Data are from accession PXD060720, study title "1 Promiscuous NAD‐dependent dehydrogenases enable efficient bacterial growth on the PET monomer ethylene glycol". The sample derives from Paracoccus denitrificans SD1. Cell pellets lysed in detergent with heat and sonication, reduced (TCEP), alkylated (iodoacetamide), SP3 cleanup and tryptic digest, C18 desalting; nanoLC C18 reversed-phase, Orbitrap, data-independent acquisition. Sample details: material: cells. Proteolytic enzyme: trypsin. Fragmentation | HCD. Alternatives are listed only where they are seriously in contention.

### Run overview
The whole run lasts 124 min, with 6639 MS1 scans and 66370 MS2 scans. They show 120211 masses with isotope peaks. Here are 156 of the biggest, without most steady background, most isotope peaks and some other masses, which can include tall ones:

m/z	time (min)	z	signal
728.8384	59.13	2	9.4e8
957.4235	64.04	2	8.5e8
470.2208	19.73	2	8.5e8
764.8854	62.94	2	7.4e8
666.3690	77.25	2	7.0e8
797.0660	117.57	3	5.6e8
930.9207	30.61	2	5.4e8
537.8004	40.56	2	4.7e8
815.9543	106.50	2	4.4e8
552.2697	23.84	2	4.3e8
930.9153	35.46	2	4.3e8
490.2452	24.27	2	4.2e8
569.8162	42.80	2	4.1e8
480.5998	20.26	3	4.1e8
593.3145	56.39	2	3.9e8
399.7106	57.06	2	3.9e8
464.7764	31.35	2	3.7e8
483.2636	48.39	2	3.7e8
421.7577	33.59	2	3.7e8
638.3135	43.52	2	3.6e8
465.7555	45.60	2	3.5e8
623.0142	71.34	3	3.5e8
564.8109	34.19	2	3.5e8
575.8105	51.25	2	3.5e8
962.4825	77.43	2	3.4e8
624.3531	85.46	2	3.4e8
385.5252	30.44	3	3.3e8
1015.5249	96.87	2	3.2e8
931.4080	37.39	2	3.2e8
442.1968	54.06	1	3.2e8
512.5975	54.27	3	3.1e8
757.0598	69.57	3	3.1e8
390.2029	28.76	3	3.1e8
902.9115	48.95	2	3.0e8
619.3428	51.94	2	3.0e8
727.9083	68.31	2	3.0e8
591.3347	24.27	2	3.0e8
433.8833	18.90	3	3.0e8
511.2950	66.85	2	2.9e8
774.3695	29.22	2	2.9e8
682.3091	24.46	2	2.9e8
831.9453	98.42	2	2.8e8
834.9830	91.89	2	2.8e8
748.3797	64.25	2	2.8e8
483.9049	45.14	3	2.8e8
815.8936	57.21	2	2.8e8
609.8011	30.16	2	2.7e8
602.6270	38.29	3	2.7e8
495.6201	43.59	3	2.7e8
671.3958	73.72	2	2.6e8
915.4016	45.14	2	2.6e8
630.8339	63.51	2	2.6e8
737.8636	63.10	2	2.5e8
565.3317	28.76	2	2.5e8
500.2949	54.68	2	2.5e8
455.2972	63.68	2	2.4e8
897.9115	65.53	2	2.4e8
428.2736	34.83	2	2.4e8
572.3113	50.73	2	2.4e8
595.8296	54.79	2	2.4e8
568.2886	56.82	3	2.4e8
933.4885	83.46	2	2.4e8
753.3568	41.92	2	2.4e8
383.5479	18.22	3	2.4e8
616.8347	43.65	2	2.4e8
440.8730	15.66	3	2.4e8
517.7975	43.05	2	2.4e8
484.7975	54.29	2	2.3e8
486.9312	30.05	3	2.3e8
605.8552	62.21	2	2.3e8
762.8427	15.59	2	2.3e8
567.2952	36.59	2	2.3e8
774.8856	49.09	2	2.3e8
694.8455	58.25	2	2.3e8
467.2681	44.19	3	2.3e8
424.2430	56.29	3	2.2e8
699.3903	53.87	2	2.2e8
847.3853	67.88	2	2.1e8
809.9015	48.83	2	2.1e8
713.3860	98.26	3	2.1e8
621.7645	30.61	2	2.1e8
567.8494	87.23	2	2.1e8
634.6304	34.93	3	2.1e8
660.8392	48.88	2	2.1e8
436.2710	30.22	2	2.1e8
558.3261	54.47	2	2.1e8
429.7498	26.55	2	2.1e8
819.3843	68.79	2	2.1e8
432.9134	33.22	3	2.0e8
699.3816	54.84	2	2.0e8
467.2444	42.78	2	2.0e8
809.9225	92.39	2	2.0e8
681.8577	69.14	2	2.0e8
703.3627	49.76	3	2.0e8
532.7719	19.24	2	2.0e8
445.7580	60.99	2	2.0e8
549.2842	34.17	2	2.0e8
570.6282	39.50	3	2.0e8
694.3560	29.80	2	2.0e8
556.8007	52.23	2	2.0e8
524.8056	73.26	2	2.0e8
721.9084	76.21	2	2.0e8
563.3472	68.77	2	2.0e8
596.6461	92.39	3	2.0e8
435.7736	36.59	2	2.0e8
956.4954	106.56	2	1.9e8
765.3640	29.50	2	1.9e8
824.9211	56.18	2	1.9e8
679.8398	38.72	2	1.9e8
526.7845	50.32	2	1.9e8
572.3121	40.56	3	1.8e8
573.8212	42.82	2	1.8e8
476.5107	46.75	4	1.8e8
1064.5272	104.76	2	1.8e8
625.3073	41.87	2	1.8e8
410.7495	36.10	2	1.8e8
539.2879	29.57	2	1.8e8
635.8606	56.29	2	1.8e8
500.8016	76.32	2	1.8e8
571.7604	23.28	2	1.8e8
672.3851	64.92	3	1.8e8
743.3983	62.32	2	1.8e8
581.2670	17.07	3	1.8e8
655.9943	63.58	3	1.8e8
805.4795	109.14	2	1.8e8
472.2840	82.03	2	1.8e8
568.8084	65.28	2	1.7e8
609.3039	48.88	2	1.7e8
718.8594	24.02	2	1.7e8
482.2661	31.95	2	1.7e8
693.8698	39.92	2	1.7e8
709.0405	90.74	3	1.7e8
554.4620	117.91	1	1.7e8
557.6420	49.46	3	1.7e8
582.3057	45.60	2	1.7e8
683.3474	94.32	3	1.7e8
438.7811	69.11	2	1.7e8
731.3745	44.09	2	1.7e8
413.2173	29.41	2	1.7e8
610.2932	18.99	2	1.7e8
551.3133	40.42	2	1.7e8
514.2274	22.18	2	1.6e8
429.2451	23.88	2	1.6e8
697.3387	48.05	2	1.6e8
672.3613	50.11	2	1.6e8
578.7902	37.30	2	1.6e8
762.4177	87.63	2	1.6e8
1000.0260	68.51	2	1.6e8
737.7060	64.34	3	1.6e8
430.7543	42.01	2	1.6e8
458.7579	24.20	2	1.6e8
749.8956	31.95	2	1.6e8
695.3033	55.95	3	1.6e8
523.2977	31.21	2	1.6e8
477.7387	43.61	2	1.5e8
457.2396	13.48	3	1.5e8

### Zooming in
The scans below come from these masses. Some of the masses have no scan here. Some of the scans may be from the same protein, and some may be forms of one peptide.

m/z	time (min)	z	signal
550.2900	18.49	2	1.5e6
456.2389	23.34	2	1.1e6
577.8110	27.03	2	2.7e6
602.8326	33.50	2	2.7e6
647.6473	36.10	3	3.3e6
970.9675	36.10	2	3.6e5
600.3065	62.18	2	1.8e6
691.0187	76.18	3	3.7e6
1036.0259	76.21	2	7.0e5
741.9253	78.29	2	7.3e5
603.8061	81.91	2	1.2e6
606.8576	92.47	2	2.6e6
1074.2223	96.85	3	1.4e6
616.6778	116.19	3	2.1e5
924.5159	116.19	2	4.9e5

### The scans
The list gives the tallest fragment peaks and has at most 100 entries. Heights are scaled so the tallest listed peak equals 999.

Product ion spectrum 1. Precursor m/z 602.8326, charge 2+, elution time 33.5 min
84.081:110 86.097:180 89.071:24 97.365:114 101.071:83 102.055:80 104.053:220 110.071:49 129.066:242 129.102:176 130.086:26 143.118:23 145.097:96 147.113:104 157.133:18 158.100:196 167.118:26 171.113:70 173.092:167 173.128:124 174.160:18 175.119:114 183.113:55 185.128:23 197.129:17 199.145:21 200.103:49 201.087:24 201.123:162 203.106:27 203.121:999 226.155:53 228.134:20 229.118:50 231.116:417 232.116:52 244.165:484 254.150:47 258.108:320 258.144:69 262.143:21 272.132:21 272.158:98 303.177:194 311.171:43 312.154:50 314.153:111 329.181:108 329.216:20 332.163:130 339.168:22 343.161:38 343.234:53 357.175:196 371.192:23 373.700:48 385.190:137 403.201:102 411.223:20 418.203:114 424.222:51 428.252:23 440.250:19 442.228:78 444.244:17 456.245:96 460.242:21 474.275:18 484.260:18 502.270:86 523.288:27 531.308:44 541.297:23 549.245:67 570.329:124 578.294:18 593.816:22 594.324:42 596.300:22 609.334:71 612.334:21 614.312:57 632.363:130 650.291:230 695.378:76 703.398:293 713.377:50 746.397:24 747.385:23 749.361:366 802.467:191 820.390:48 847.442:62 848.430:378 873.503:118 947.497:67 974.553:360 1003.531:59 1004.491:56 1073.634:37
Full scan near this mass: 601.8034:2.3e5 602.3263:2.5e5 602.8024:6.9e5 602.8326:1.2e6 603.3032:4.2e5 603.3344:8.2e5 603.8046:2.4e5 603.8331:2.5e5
Candidate peptides:
- MVTAVATTSVPK | secure, 99%
Ion assignments:
84.081 → immonium K-NH3
104.053 → immonium M
129.102 → y1-H2O+
130.086 → y1-NH3+
143.118 → internal AV-CO
145.097 → internal TA-CO
147.113 → y1+
171.113 → internal AV
173.092 → internal TA
173.128 → internal VT-CO
183.113 → internal VT-H2O
197.129 → internal VP
201.123 → internal VT
203.121 → a2+
226.155 → y2-H2O+
231.116 → b2+
244.165 → y2+
254.150 → internal VTA-H2O
272.158 → internal VTA
314.153 → b3-H2O+
332.163 → b3+
343.234 → y3+
385.190 → b4-H2O+
403.201 → b4+
428.252 → y9-H2O++
474.275 → a5+
484.260 → b5-H2O+
502.270 → b5+
531.308 → y5+
594.324 → parent-NH3++
632.363 → y6+
703.398 → y7+
802.467 → y8+
873.503 → y9+
974.553 → y10+
Probable co-eluting peptide: GAEVVVTMDGAR (2+, m/z 602.81): b2+ 129.066, y1+ 175.119, b3+ 258.108, y3+ 303.177, b4+ 357.175, y4+ 418.203, b5+ 456.245, y5+ 549.245, y6+ 650.291, y7+ 749.361, y8+ 848.430, y9+ 947.497

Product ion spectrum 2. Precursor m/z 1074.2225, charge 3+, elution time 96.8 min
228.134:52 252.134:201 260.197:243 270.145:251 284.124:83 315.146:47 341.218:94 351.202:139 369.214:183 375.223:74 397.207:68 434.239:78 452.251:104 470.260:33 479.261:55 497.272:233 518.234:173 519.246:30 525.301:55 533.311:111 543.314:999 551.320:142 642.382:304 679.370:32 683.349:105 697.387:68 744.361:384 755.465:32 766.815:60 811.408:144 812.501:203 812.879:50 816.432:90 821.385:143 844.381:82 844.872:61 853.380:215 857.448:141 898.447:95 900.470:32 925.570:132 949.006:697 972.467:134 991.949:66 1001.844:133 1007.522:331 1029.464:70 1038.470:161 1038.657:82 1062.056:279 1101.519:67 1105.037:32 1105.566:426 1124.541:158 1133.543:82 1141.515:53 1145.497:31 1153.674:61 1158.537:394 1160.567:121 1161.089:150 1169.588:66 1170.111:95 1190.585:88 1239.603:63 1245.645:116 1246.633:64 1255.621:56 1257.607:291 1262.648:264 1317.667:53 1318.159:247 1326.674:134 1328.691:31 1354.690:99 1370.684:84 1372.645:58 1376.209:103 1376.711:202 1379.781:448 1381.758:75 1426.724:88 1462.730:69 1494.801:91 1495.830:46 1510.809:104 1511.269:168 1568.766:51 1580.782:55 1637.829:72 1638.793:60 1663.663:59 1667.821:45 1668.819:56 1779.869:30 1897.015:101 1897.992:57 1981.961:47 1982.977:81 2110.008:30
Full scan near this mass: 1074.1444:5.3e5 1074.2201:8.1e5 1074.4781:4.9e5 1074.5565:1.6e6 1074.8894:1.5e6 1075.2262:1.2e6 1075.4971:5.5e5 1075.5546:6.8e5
Candidate peptides:
- SLPATVQWQSPEPPAHDPEDILGIVPADLK | secure, 99%
Ion assignments:
228.134 → internal VQ
252.134 → internal PAT-H2O
260.197 → y2+
270.145 → internal PAT
284.124 → internal PAD
315.146 → internal QW
341.218 → a4+
351.202 → b4-H2O+
369.214 → b4+
375.223 → y3+
397.207 → internal PADL
452.251 → b5-H2O+
470.260 → b5+
497.272 → internal PATVQ
518.234 → internal PPAHD
525.301 → y5-H2O+
543.314 → y5+
551.320 → b6-H2O+
642.382 → y6+
679.370 → b7-H2O+
683.349 → internal PATVQW
697.387 → b7+
755.465 → y7+
816.432 → y15++
900.470 → y17++
925.570 → y9+
949.006 → y18++
1007.522 → y28+++
1038.657 → y10+
1062.056 → y20++
1105.566 → y21++
1153.674 → y11+
1161.089 → y22-NH3++
1169.588 → y22++
1262.648 → y23++
1317.667 → y24-H2O++
1318.159 → y24-NH3++
1326.674 → y24++
1376.209 → y25++
1376.711 → y25++ isotope
1379.781 → y13+
1426.724 → y26++
1494.801 → y14+
1897.015 → y18+

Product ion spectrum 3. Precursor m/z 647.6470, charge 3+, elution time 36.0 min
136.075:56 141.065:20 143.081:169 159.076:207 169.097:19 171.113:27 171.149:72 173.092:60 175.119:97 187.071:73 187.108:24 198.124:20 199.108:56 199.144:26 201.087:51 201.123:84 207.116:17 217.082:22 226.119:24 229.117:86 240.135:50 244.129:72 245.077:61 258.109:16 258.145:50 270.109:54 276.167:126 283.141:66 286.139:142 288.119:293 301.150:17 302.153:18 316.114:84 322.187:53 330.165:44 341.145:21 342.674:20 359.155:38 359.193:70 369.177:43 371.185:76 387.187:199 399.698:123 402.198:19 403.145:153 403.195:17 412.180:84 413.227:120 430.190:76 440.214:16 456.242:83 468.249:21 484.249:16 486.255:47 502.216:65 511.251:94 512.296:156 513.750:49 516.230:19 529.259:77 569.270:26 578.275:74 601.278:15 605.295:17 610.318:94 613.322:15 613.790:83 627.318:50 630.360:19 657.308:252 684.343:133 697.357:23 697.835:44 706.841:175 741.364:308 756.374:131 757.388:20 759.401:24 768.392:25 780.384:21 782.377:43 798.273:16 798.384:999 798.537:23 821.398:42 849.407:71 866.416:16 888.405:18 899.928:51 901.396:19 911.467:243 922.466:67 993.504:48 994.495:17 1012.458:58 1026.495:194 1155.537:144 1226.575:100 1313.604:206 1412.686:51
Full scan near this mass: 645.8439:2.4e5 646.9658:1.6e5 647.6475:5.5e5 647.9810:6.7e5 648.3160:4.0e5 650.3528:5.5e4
Candidate peptides:
- AATGEVVSAEDLGGGDVHTR | secure, 99%
Ion assignments:
141.065 → internal TG-H2O
143.081 → b2+
159.076 → internal TG
169.097 → internal VS-H2O
171.149 → internal VV-CO
173.092 → internal AT
175.119 → y1+
187.071 → internal GE
187.108 → internal VS
199.144 → internal VV
201.087 → internal AE
201.123 → internal EV-CO
207.116 → y3++
217.082 → internal ED-CO
226.119 → b3-H2O+
229.117 → internal EV
240.135 → internal VSA-H2O
244.129 → b3+
245.077 → internal ED
258.145 → internal VSA
270.109 → internal TGE-H2O
276.167 → y2+
283.141 → b4-H2O+
286.139 → internal GEV
288.119 → internal TGE
301.150 → b4+
316.114 → internal AED
342.674 → y6++
359.155 → internal ATGE
371.185 → y7++
387.187 → internal TGEV
399.698 → y8++
402.198 → a5+
403.145 → internal SAED
412.180 → b5-H2O+
413.227 → y3+
430.190 → b5+
456.242 → y9++
511.251 → b6-H2O+
512.296 → y4+
513.750 → y10++
529.259 → b6+
569.270 → y11-H2O++
578.275 → y11++
610.318 → b7-H2O+
613.790 → y12++
627.318 → y5+
657.308 → y13++
684.343 → y6+
697.357 → b8-H2O+
697.835 → y14-H2O++
706.841 → y14++
741.364 → y7+
756.374 → y15++
768.392 → b9-H2O+
780.384 → y8-H2O+
798.384 → y8+
849.407 → y17++
899.928 → y18++
911.467 → y9+
1012.458 → b11-H2O+
1026.495 → y10+
1155.537 → y11+
1226.575 → y12+
1313.604 → y13+
1412.686 → y14+
Probable co-eluting peptide: LGMAYEAGNAVAK (2+, m/z 647.82): b2+ 171.113, b3+ 302.153, y7+ 630.360, y8+ 759.401, y9+ 922.466, y10+ 993.504

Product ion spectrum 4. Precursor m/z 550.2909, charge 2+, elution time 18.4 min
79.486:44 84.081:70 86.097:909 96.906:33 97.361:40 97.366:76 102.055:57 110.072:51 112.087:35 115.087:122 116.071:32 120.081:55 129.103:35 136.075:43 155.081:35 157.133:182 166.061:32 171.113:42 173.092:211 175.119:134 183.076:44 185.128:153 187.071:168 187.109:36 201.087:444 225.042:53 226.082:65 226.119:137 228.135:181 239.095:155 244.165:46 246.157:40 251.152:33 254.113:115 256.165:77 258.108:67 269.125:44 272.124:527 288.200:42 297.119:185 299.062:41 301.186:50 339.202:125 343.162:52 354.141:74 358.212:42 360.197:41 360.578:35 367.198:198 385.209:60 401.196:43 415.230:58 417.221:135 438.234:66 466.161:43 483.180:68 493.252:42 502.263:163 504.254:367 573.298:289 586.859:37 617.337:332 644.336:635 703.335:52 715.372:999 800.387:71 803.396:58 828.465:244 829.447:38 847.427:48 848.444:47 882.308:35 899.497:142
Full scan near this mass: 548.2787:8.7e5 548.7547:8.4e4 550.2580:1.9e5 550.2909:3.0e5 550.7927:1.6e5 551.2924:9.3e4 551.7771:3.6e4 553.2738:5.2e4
Candidate peptides:
- EAALAAASGGGPK | secure, 99%
Ion assignments:
84.081 → immonium K-NH3
86.097 → immonium L/I
102.055 → a1+
129.103 → y1-H2O+
155.081 → internal GP
157.133 → internal AL-CO
173.092 → a2+
183.076 → b2-H2O+
185.128 → internal AL
201.087 → b2+
244.165 → y2+
254.113 → b3-H2O+
256.165 → internal AAL
269.125 → internal GGGP
272.124 → b3+
301.186 → y3+
358.212 → y4+
367.198 → b4-H2O+
385.209 → b4+
415.230 → y5+
438.234 → b5-H2O+
502.263 → y6+
573.298 → y7+
644.336 → y8+
715.372 → y9+
828.465 → y10+
899.497 → y11+

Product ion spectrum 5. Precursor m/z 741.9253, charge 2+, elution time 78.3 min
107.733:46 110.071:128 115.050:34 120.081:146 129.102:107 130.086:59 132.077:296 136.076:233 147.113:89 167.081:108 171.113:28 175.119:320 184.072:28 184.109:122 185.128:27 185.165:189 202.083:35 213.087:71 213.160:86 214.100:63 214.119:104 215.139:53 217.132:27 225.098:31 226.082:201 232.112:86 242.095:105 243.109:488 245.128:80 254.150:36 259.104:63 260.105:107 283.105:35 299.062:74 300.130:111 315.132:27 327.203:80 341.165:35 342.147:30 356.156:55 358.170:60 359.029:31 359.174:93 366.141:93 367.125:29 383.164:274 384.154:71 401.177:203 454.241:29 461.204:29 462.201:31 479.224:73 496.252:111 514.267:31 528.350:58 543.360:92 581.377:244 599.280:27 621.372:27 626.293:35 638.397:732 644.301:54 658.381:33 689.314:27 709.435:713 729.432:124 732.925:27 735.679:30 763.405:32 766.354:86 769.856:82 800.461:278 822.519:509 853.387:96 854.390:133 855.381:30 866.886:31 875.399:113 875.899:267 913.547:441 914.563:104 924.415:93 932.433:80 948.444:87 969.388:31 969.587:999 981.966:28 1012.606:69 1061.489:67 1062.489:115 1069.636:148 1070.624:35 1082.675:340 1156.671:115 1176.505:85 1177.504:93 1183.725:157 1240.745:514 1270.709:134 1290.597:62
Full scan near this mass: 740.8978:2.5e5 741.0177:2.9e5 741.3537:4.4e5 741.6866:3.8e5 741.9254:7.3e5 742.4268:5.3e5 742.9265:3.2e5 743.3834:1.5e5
Candidate peptides:
- NQGTIFLAGPPLVR | secure, 99%
Ion assignments:
120.081 → immonium F
175.119 → y1+
185.128 → internal LA
185.165 → internal LV-CO
213.160 → internal LV
215.139 → internal TI
225.098 → b2-H2O+
226.082 → b2-NH3+
243.109 → b2+
283.105 → b3-NH3+
300.130 → b3+
383.164 → b4-H2O+
384.154 → b4-NH3+
401.177 → b4+
496.252 → b5-H2O+
514.267 → b5+
581.377 → y5+
621.372 → y6-NH3+
638.397 → y6+
644.301 → b6-NH3+
709.435 → y7+
732.925 → parent-H2O++
822.519 → y8+
969.587 → y9+
1082.675 → y10+
1183.725 → y11+
1240.745 → y12+
Probable co-eluting peptide: QMVLPDTFIDHASPEAMYR (3+, m/z 741.02): b2+ 260.105, b3+ 359.174, y6+ 766.354, y7+ 853.387, y9+ 1061.489, y10+ 1176.505

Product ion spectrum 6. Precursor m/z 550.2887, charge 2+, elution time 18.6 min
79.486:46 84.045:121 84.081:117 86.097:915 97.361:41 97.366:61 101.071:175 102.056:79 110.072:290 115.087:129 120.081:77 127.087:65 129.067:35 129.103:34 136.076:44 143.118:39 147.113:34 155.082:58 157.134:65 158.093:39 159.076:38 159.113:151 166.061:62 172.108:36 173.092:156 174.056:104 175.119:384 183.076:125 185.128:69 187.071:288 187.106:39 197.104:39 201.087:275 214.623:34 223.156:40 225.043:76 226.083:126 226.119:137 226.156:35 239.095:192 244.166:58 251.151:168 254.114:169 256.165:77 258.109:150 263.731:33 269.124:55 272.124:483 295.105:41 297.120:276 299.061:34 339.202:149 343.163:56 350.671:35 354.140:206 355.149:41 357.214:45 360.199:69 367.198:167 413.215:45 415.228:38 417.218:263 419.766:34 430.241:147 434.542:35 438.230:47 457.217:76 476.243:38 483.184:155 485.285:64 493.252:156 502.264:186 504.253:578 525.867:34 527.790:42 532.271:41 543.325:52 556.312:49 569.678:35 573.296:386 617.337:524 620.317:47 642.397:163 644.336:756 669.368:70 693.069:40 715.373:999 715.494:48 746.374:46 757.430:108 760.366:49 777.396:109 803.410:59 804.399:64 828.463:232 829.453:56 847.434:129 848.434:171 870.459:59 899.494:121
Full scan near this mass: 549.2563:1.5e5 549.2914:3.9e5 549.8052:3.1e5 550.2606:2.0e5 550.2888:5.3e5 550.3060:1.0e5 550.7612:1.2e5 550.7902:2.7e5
The same precursor as scan 4 and at about the same time. The peaks in common include scan 4's y2+, y5+, y6+, y7+, y8+, y9+, y10+ and y11+.
Candidate peptides:
- EAALAAASGGGPK | secure, 99%
Ion assignments:
84.045 → immonium E-H2O
84.081 → immonium K-NH3
86.097 → immonium L/I
102.056 → a1+
129.103 → y1-H2O+
147.113 → y1+
173.092 → a2+
183.076 → b2-H2O+
201.087 → b2+
226.156 → y2-H2O+
244.166 → y2+
254.114 → b3-H2O+
256.165 → internal AAL
269.124 → internal GGGP
272.124 → b3+
367.198 → b4-H2O+
415.228 → y5+
438.230 → b5-H2O+
502.264 → y6+
573.296 → y7+
644.336 → y8+
715.373 → y9+
828.463 → y10+
899.494 → y11+

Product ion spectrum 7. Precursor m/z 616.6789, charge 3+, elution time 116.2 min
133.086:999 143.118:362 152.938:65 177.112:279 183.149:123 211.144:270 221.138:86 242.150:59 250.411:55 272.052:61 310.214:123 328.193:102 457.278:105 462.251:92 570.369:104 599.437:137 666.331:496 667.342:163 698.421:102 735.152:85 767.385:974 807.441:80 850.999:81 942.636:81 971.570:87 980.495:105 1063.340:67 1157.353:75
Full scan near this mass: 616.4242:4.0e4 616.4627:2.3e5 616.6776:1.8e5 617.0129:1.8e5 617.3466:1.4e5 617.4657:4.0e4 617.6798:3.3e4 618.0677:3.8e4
Candidate peptides:
- GIPLVFLQNVTGFMVGR | probable, 90%
Ion assignments:
143.118 → a2+
310.214 → internal PLV
457.278 → internal PLVF
462.251 → y4+
570.369 → internal PLVFL
666.331 → y6+
698.421 → internal PLVFLQ
767.385 → y7+
980.495 → y9+

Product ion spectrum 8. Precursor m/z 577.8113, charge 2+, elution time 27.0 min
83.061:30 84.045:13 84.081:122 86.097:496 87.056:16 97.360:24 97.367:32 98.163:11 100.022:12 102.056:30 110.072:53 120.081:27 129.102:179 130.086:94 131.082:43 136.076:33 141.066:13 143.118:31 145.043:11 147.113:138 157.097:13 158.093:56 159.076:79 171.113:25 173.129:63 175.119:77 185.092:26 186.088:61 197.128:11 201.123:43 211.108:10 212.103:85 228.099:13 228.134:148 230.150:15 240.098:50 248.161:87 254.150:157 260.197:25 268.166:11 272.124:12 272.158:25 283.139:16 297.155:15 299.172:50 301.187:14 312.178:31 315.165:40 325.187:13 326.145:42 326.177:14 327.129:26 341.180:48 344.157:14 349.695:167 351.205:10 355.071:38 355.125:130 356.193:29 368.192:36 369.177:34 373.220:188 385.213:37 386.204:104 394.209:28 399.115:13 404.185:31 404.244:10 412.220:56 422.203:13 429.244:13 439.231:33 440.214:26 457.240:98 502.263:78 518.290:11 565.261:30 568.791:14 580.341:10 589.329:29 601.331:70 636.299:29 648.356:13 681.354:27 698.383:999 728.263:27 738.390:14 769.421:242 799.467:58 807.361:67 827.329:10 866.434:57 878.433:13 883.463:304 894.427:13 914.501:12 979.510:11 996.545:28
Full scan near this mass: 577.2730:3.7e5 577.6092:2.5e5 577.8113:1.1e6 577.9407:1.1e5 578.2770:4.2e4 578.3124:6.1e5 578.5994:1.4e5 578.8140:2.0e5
Candidate peptides:
- ASLNAPVEPTR | secure, 99%
Ion assignments:
84.045 → immonium E-H2O
86.097 → immonium L/I
87.056 → immonium N
102.056 → immonium E
131.082 → a2+
141.066 → b2-H2O+
158.093 → y1-NH3+
159.076 → b2+
173.129 → internal SL-CO
175.119 → y1+
186.088 → internal NA
197.128 → internal PV
201.123 → internal SL
228.134 → internal LN
254.150 → b3-H2O+
268.166 → internal APV
272.158 → b3+
283.139 → internal NAP
297.155 → internal SLN-H2O
299.172 → internal LNA
315.165 → internal SLN
341.180 → y6-NH3++
349.695 → y6++
356.193 → y3-NH3+
368.192 → b4-H2O+
369.177 → b4-NH3+
373.220 → y3+
385.213 → y7++
386.204 → b4+
429.244 → a5+
439.231 → b5-H2O+
440.214 → b5-NH3+
457.240 → b5+
502.263 → y4+
601.331 → y5+
681.354 → y6-NH3+
698.383 → y6+
769.421 → y7+
866.434 → y8-NH3+
883.463 → y8+
996.545 → y9+

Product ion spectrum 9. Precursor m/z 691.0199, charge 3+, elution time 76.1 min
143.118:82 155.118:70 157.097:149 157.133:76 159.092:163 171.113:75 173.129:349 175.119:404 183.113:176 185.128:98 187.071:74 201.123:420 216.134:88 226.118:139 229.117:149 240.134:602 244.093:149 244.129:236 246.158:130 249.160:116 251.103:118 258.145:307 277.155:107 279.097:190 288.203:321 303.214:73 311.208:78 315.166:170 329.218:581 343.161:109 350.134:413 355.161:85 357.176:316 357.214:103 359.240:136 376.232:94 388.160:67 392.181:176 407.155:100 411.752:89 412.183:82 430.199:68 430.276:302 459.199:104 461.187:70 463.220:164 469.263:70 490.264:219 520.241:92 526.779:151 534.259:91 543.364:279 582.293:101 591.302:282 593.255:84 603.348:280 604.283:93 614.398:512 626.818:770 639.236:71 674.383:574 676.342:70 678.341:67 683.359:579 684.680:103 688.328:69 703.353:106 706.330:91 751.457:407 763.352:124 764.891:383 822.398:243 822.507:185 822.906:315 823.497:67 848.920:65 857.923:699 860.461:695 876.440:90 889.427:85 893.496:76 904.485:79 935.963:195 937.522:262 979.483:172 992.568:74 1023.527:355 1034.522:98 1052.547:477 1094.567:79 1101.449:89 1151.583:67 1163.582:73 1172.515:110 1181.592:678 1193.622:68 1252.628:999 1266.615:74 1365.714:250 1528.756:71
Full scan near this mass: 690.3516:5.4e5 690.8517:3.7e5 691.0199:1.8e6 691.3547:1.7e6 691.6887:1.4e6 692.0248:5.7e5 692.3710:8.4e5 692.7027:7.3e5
Candidate peptides:
- LSGVADYLAEDDAHALALAR | secure, 99%
Ion assignments:
143.118 → internal VA-CO
157.097 → internal GV
157.133 → internal LA-CO
171.113 → internal VA
173.129 → a2+
175.119 → y1+
183.113 → b2-H2O+
185.128 → internal LA
187.071 → internal AD
201.123 → b2+
226.118 → internal SGV-H2O
240.134 → b3-H2O+
244.129 → internal SGV
246.158 → y2+
249.160 → internal YL-CO
251.103 → internal DY-CO
258.145 → b3+
277.155 → internal YL
279.097 → internal DY
315.166 → internal SGVA
329.218 → a4+
343.161 → internal GVAD
350.134 → internal ADY
357.214 → b4+
359.240 → y3+
376.232 → y7++
392.181 → internal DYL
411.752 → y8++
430.276 → y4+
463.220 → internal ADYL
469.263 → y9++
526.779 → y10++
543.364 → y5+
582.293 → y11-H2O++
591.302 → y11++
614.398 → y6+
626.818 → y12++
683.359 → y13++
688.328 → b7-H2O+
751.457 → y7+
764.891 → y14++
822.398 → y15++
822.906 → y15++ isotope
848.920 → y16-H2O++
857.923 → y16++
935.963 → y18++
937.522 → y9+
979.483 → y19++
1052.547 → y10+
1163.582 → y11-H2O+
1181.592 → y11+
1252.628 → y12+
1365.714 → y13+

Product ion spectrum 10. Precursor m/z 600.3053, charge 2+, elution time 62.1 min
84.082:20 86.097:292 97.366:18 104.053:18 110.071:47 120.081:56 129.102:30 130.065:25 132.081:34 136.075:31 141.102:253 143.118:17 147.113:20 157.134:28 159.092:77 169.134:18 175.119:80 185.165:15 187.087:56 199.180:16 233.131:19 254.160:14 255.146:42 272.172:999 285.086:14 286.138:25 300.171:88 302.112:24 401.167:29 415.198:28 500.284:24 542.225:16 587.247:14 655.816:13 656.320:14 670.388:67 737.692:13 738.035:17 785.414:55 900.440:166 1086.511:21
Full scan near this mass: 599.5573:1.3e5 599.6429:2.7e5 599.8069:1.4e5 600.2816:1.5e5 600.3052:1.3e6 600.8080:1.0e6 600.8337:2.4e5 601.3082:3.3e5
Candidate peptides:
- LWDDGIIDPR | secure, 99%
Ion assignments:
86.097 → immonium L/I
159.092 → immonium W
175.119 → y1+
254.160 → y2-H2O+
255.146 → y2-NH3+
272.172 → y2+
286.138 → internal DGI
300.171 → b2+
302.112 → internal WD
401.167 → internal DDGI
415.198 → b3+
500.284 → y4+
587.247 → b5+
670.388 → y6+
785.414 → y7+
900.440 → y8+

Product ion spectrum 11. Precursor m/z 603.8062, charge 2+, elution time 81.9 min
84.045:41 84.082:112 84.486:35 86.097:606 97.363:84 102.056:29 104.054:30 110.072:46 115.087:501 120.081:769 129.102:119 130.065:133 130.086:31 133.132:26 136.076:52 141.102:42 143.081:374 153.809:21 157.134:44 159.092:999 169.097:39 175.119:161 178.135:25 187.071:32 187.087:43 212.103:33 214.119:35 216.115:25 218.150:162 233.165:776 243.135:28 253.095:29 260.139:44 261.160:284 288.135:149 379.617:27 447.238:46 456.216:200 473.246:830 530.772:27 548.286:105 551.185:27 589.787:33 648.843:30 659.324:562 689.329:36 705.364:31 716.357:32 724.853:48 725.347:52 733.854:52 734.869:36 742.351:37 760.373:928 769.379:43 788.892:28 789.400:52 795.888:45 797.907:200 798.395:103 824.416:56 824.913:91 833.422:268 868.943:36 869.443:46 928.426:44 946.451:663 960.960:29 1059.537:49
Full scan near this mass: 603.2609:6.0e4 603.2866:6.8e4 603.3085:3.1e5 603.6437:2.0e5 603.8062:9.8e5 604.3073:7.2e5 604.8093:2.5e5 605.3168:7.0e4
Candidate peptides:
- FLWTWPNSR | secure, 99%
Ion assignments:
86.097 → immonium L/I
120.081 → immonium F
159.092 → immonium W
175.119 → y1+
212.103 → internal PN
233.165 → a2+
260.139 → internal WT-CO
261.160 → b2+
288.135 → internal WT
447.238 → b3+
456.216 → y4-NH3+
473.246 → y4+
548.286 → b4+
659.324 → y5+
716.357 → b5-H2O+
760.373 → y6+
928.426 → b7-NH3+
946.451 → y7+
1059.537 → y8+

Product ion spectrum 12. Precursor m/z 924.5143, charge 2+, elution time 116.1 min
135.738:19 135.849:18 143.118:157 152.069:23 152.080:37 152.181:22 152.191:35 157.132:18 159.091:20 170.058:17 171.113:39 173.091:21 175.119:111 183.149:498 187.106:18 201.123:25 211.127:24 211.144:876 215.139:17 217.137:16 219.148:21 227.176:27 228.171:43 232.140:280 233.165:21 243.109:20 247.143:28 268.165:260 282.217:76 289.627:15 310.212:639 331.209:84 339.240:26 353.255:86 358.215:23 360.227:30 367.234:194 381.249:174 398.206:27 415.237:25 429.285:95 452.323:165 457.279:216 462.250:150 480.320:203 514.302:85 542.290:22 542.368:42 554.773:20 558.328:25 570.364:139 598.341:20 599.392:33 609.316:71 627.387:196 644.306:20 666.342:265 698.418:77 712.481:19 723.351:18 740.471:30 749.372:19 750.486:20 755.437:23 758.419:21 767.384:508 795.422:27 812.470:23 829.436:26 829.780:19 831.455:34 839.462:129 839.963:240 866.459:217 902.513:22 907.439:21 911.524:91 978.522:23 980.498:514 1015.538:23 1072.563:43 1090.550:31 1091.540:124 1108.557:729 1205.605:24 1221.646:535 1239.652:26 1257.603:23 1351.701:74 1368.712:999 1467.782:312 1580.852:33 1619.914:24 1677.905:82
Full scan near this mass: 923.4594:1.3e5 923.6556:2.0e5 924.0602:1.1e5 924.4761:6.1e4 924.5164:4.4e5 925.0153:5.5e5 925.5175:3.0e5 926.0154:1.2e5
The same neutral mass as scan 7, in a different charge state and at about the same time. Recurring here: scan 7's y4+, y6+, y7+ and y9+.
Candidate peptides:
- GIPLVFLQNVTGFMVGR | secure, 99%
Ion assignments:
143.118 → a2+
171.113 → b2+
175.119 → y1+
183.149 → internal IP-CO
201.123 → internal VT
211.144 → internal IP
219.148 → internal VF-CO
232.140 → y2+
243.109 → internal QN
247.143 → internal VF
268.165 → b3+
310.212 → internal PLV
331.209 → y3+
353.255 → a4+
360.227 → internal LVF
381.249 → b4+
452.323 → a5+
457.279 → internal PLVF
462.250 → y4+
480.320 → b5+
570.364 → internal PLVFL
599.392 → a6+
609.316 → y5+
627.387 → b6+
666.342 → y6+
740.471 → b7+
749.372 → y7-H2O+
767.384 → y7+
839.462 → y15++
839.963 → y15++ isotope
866.459 → y8+
980.498 → y9+
1090.550 → y10-H2O+
1091.540 → y10-NH3+
1108.557 → y10+
1221.646 → y11+
1368.712 → y12+
1467.782 → y13+
1580.852 → y14+
1677.905 → y15+

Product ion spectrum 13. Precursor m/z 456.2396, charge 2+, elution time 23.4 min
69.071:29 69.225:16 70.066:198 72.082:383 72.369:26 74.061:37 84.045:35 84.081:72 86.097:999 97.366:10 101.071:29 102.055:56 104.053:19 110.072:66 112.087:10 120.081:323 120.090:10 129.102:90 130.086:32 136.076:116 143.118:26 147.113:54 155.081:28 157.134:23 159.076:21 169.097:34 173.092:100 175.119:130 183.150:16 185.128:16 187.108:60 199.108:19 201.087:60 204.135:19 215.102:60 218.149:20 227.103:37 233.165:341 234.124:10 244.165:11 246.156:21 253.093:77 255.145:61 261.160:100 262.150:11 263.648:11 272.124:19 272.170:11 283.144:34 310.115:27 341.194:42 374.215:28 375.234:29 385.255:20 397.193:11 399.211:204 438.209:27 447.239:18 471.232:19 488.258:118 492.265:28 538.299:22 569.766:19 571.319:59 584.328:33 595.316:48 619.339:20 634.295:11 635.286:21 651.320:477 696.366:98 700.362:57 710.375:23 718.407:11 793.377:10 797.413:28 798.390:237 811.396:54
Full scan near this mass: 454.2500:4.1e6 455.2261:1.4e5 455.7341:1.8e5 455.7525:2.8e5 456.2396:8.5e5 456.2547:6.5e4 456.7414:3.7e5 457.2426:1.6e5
Candidate peptides:
- IFYNQAR | secure, 99%
Ion assignments:
84.045 → immonium Q-NH3
86.097 → immonium L/I
101.071 → immonium Q
112.087 → immonium R-NH3
120.081 → immonium F
136.076 → immonium Y
175.119 → y1+
233.165 → a2+
246.156 → y2+
261.160 → b2+
374.215 → y3+
447.239 → parent-H2O++
471.232 → y4-NH3+
488.258 → y4+
634.295 → y5-NH3+
651.320 → y5+
798.390 → y6+
Probable co-eluting peptide: IPEGEPIR (2+, m/z 455.75): y3+ 385.255, y5+ 571.319, y6+ 700.362, y7+ 797.413

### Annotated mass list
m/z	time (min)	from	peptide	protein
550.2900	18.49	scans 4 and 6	EAALAAASGGGPK	Propionyl-CoA carboxylase (A1B860)
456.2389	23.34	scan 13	IFYNQAR	Propionyl-CoA carboxylase (A1B860)
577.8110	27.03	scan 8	ASLNAPVEPTR	Propionyl-CoA carboxylase (A1B860)
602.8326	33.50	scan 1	MVTAVATTSVPK	Propionyl-CoA carboxylase (A1B860)
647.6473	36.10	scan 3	AATGEVVSAEDLGGGDVHTR	Propionyl-CoA carboxylase (A1B860)
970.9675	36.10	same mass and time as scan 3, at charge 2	AATGEVVSAEDLGGGDVHTR	Propionyl-CoA carboxylase (A1B860)
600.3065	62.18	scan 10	LWDDGIIDPR	Propionyl-CoA carboxylase (A1B860)
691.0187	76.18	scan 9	LSGVADYLAEDDAHALALAR	Propionyl-CoA carboxylase (A1B860)
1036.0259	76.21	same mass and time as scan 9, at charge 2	LSGVADYLAEDDAHALALAR	Propionyl-CoA carboxylase (A1B860)
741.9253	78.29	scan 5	NQGTIFLAGPPLVR	Propionyl-CoA carboxylase (A1B860)
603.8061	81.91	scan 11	FLWTWPNSR	Propionyl-CoA carboxylase (A1B860)
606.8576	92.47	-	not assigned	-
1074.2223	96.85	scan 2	SLPATVQWQSPEPPAHDPEDILGIVPADLK	Propionyl-CoA carboxylase (A1B860)
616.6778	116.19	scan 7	GIPLVFLQNVTGFMVGR	Propionyl-CoA carboxylase (A1B860)
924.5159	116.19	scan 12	GIPLVFLQNVTGFMVGR	Propionyl-CoA carboxylase (A1B860)

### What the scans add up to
- Scans 1, 2, 3, 4, 5, 6, 7, 8, 9, 10, 11, 12 and 13: 11 peptides of Propionyl-CoA carboxylase (Pden_3637, A1B860). These scans cover residues 30-42, 165-171, 206-259, 268-297, 366-382, 396-407, 432-440, 497-506 and 518-528 of its 534 residues.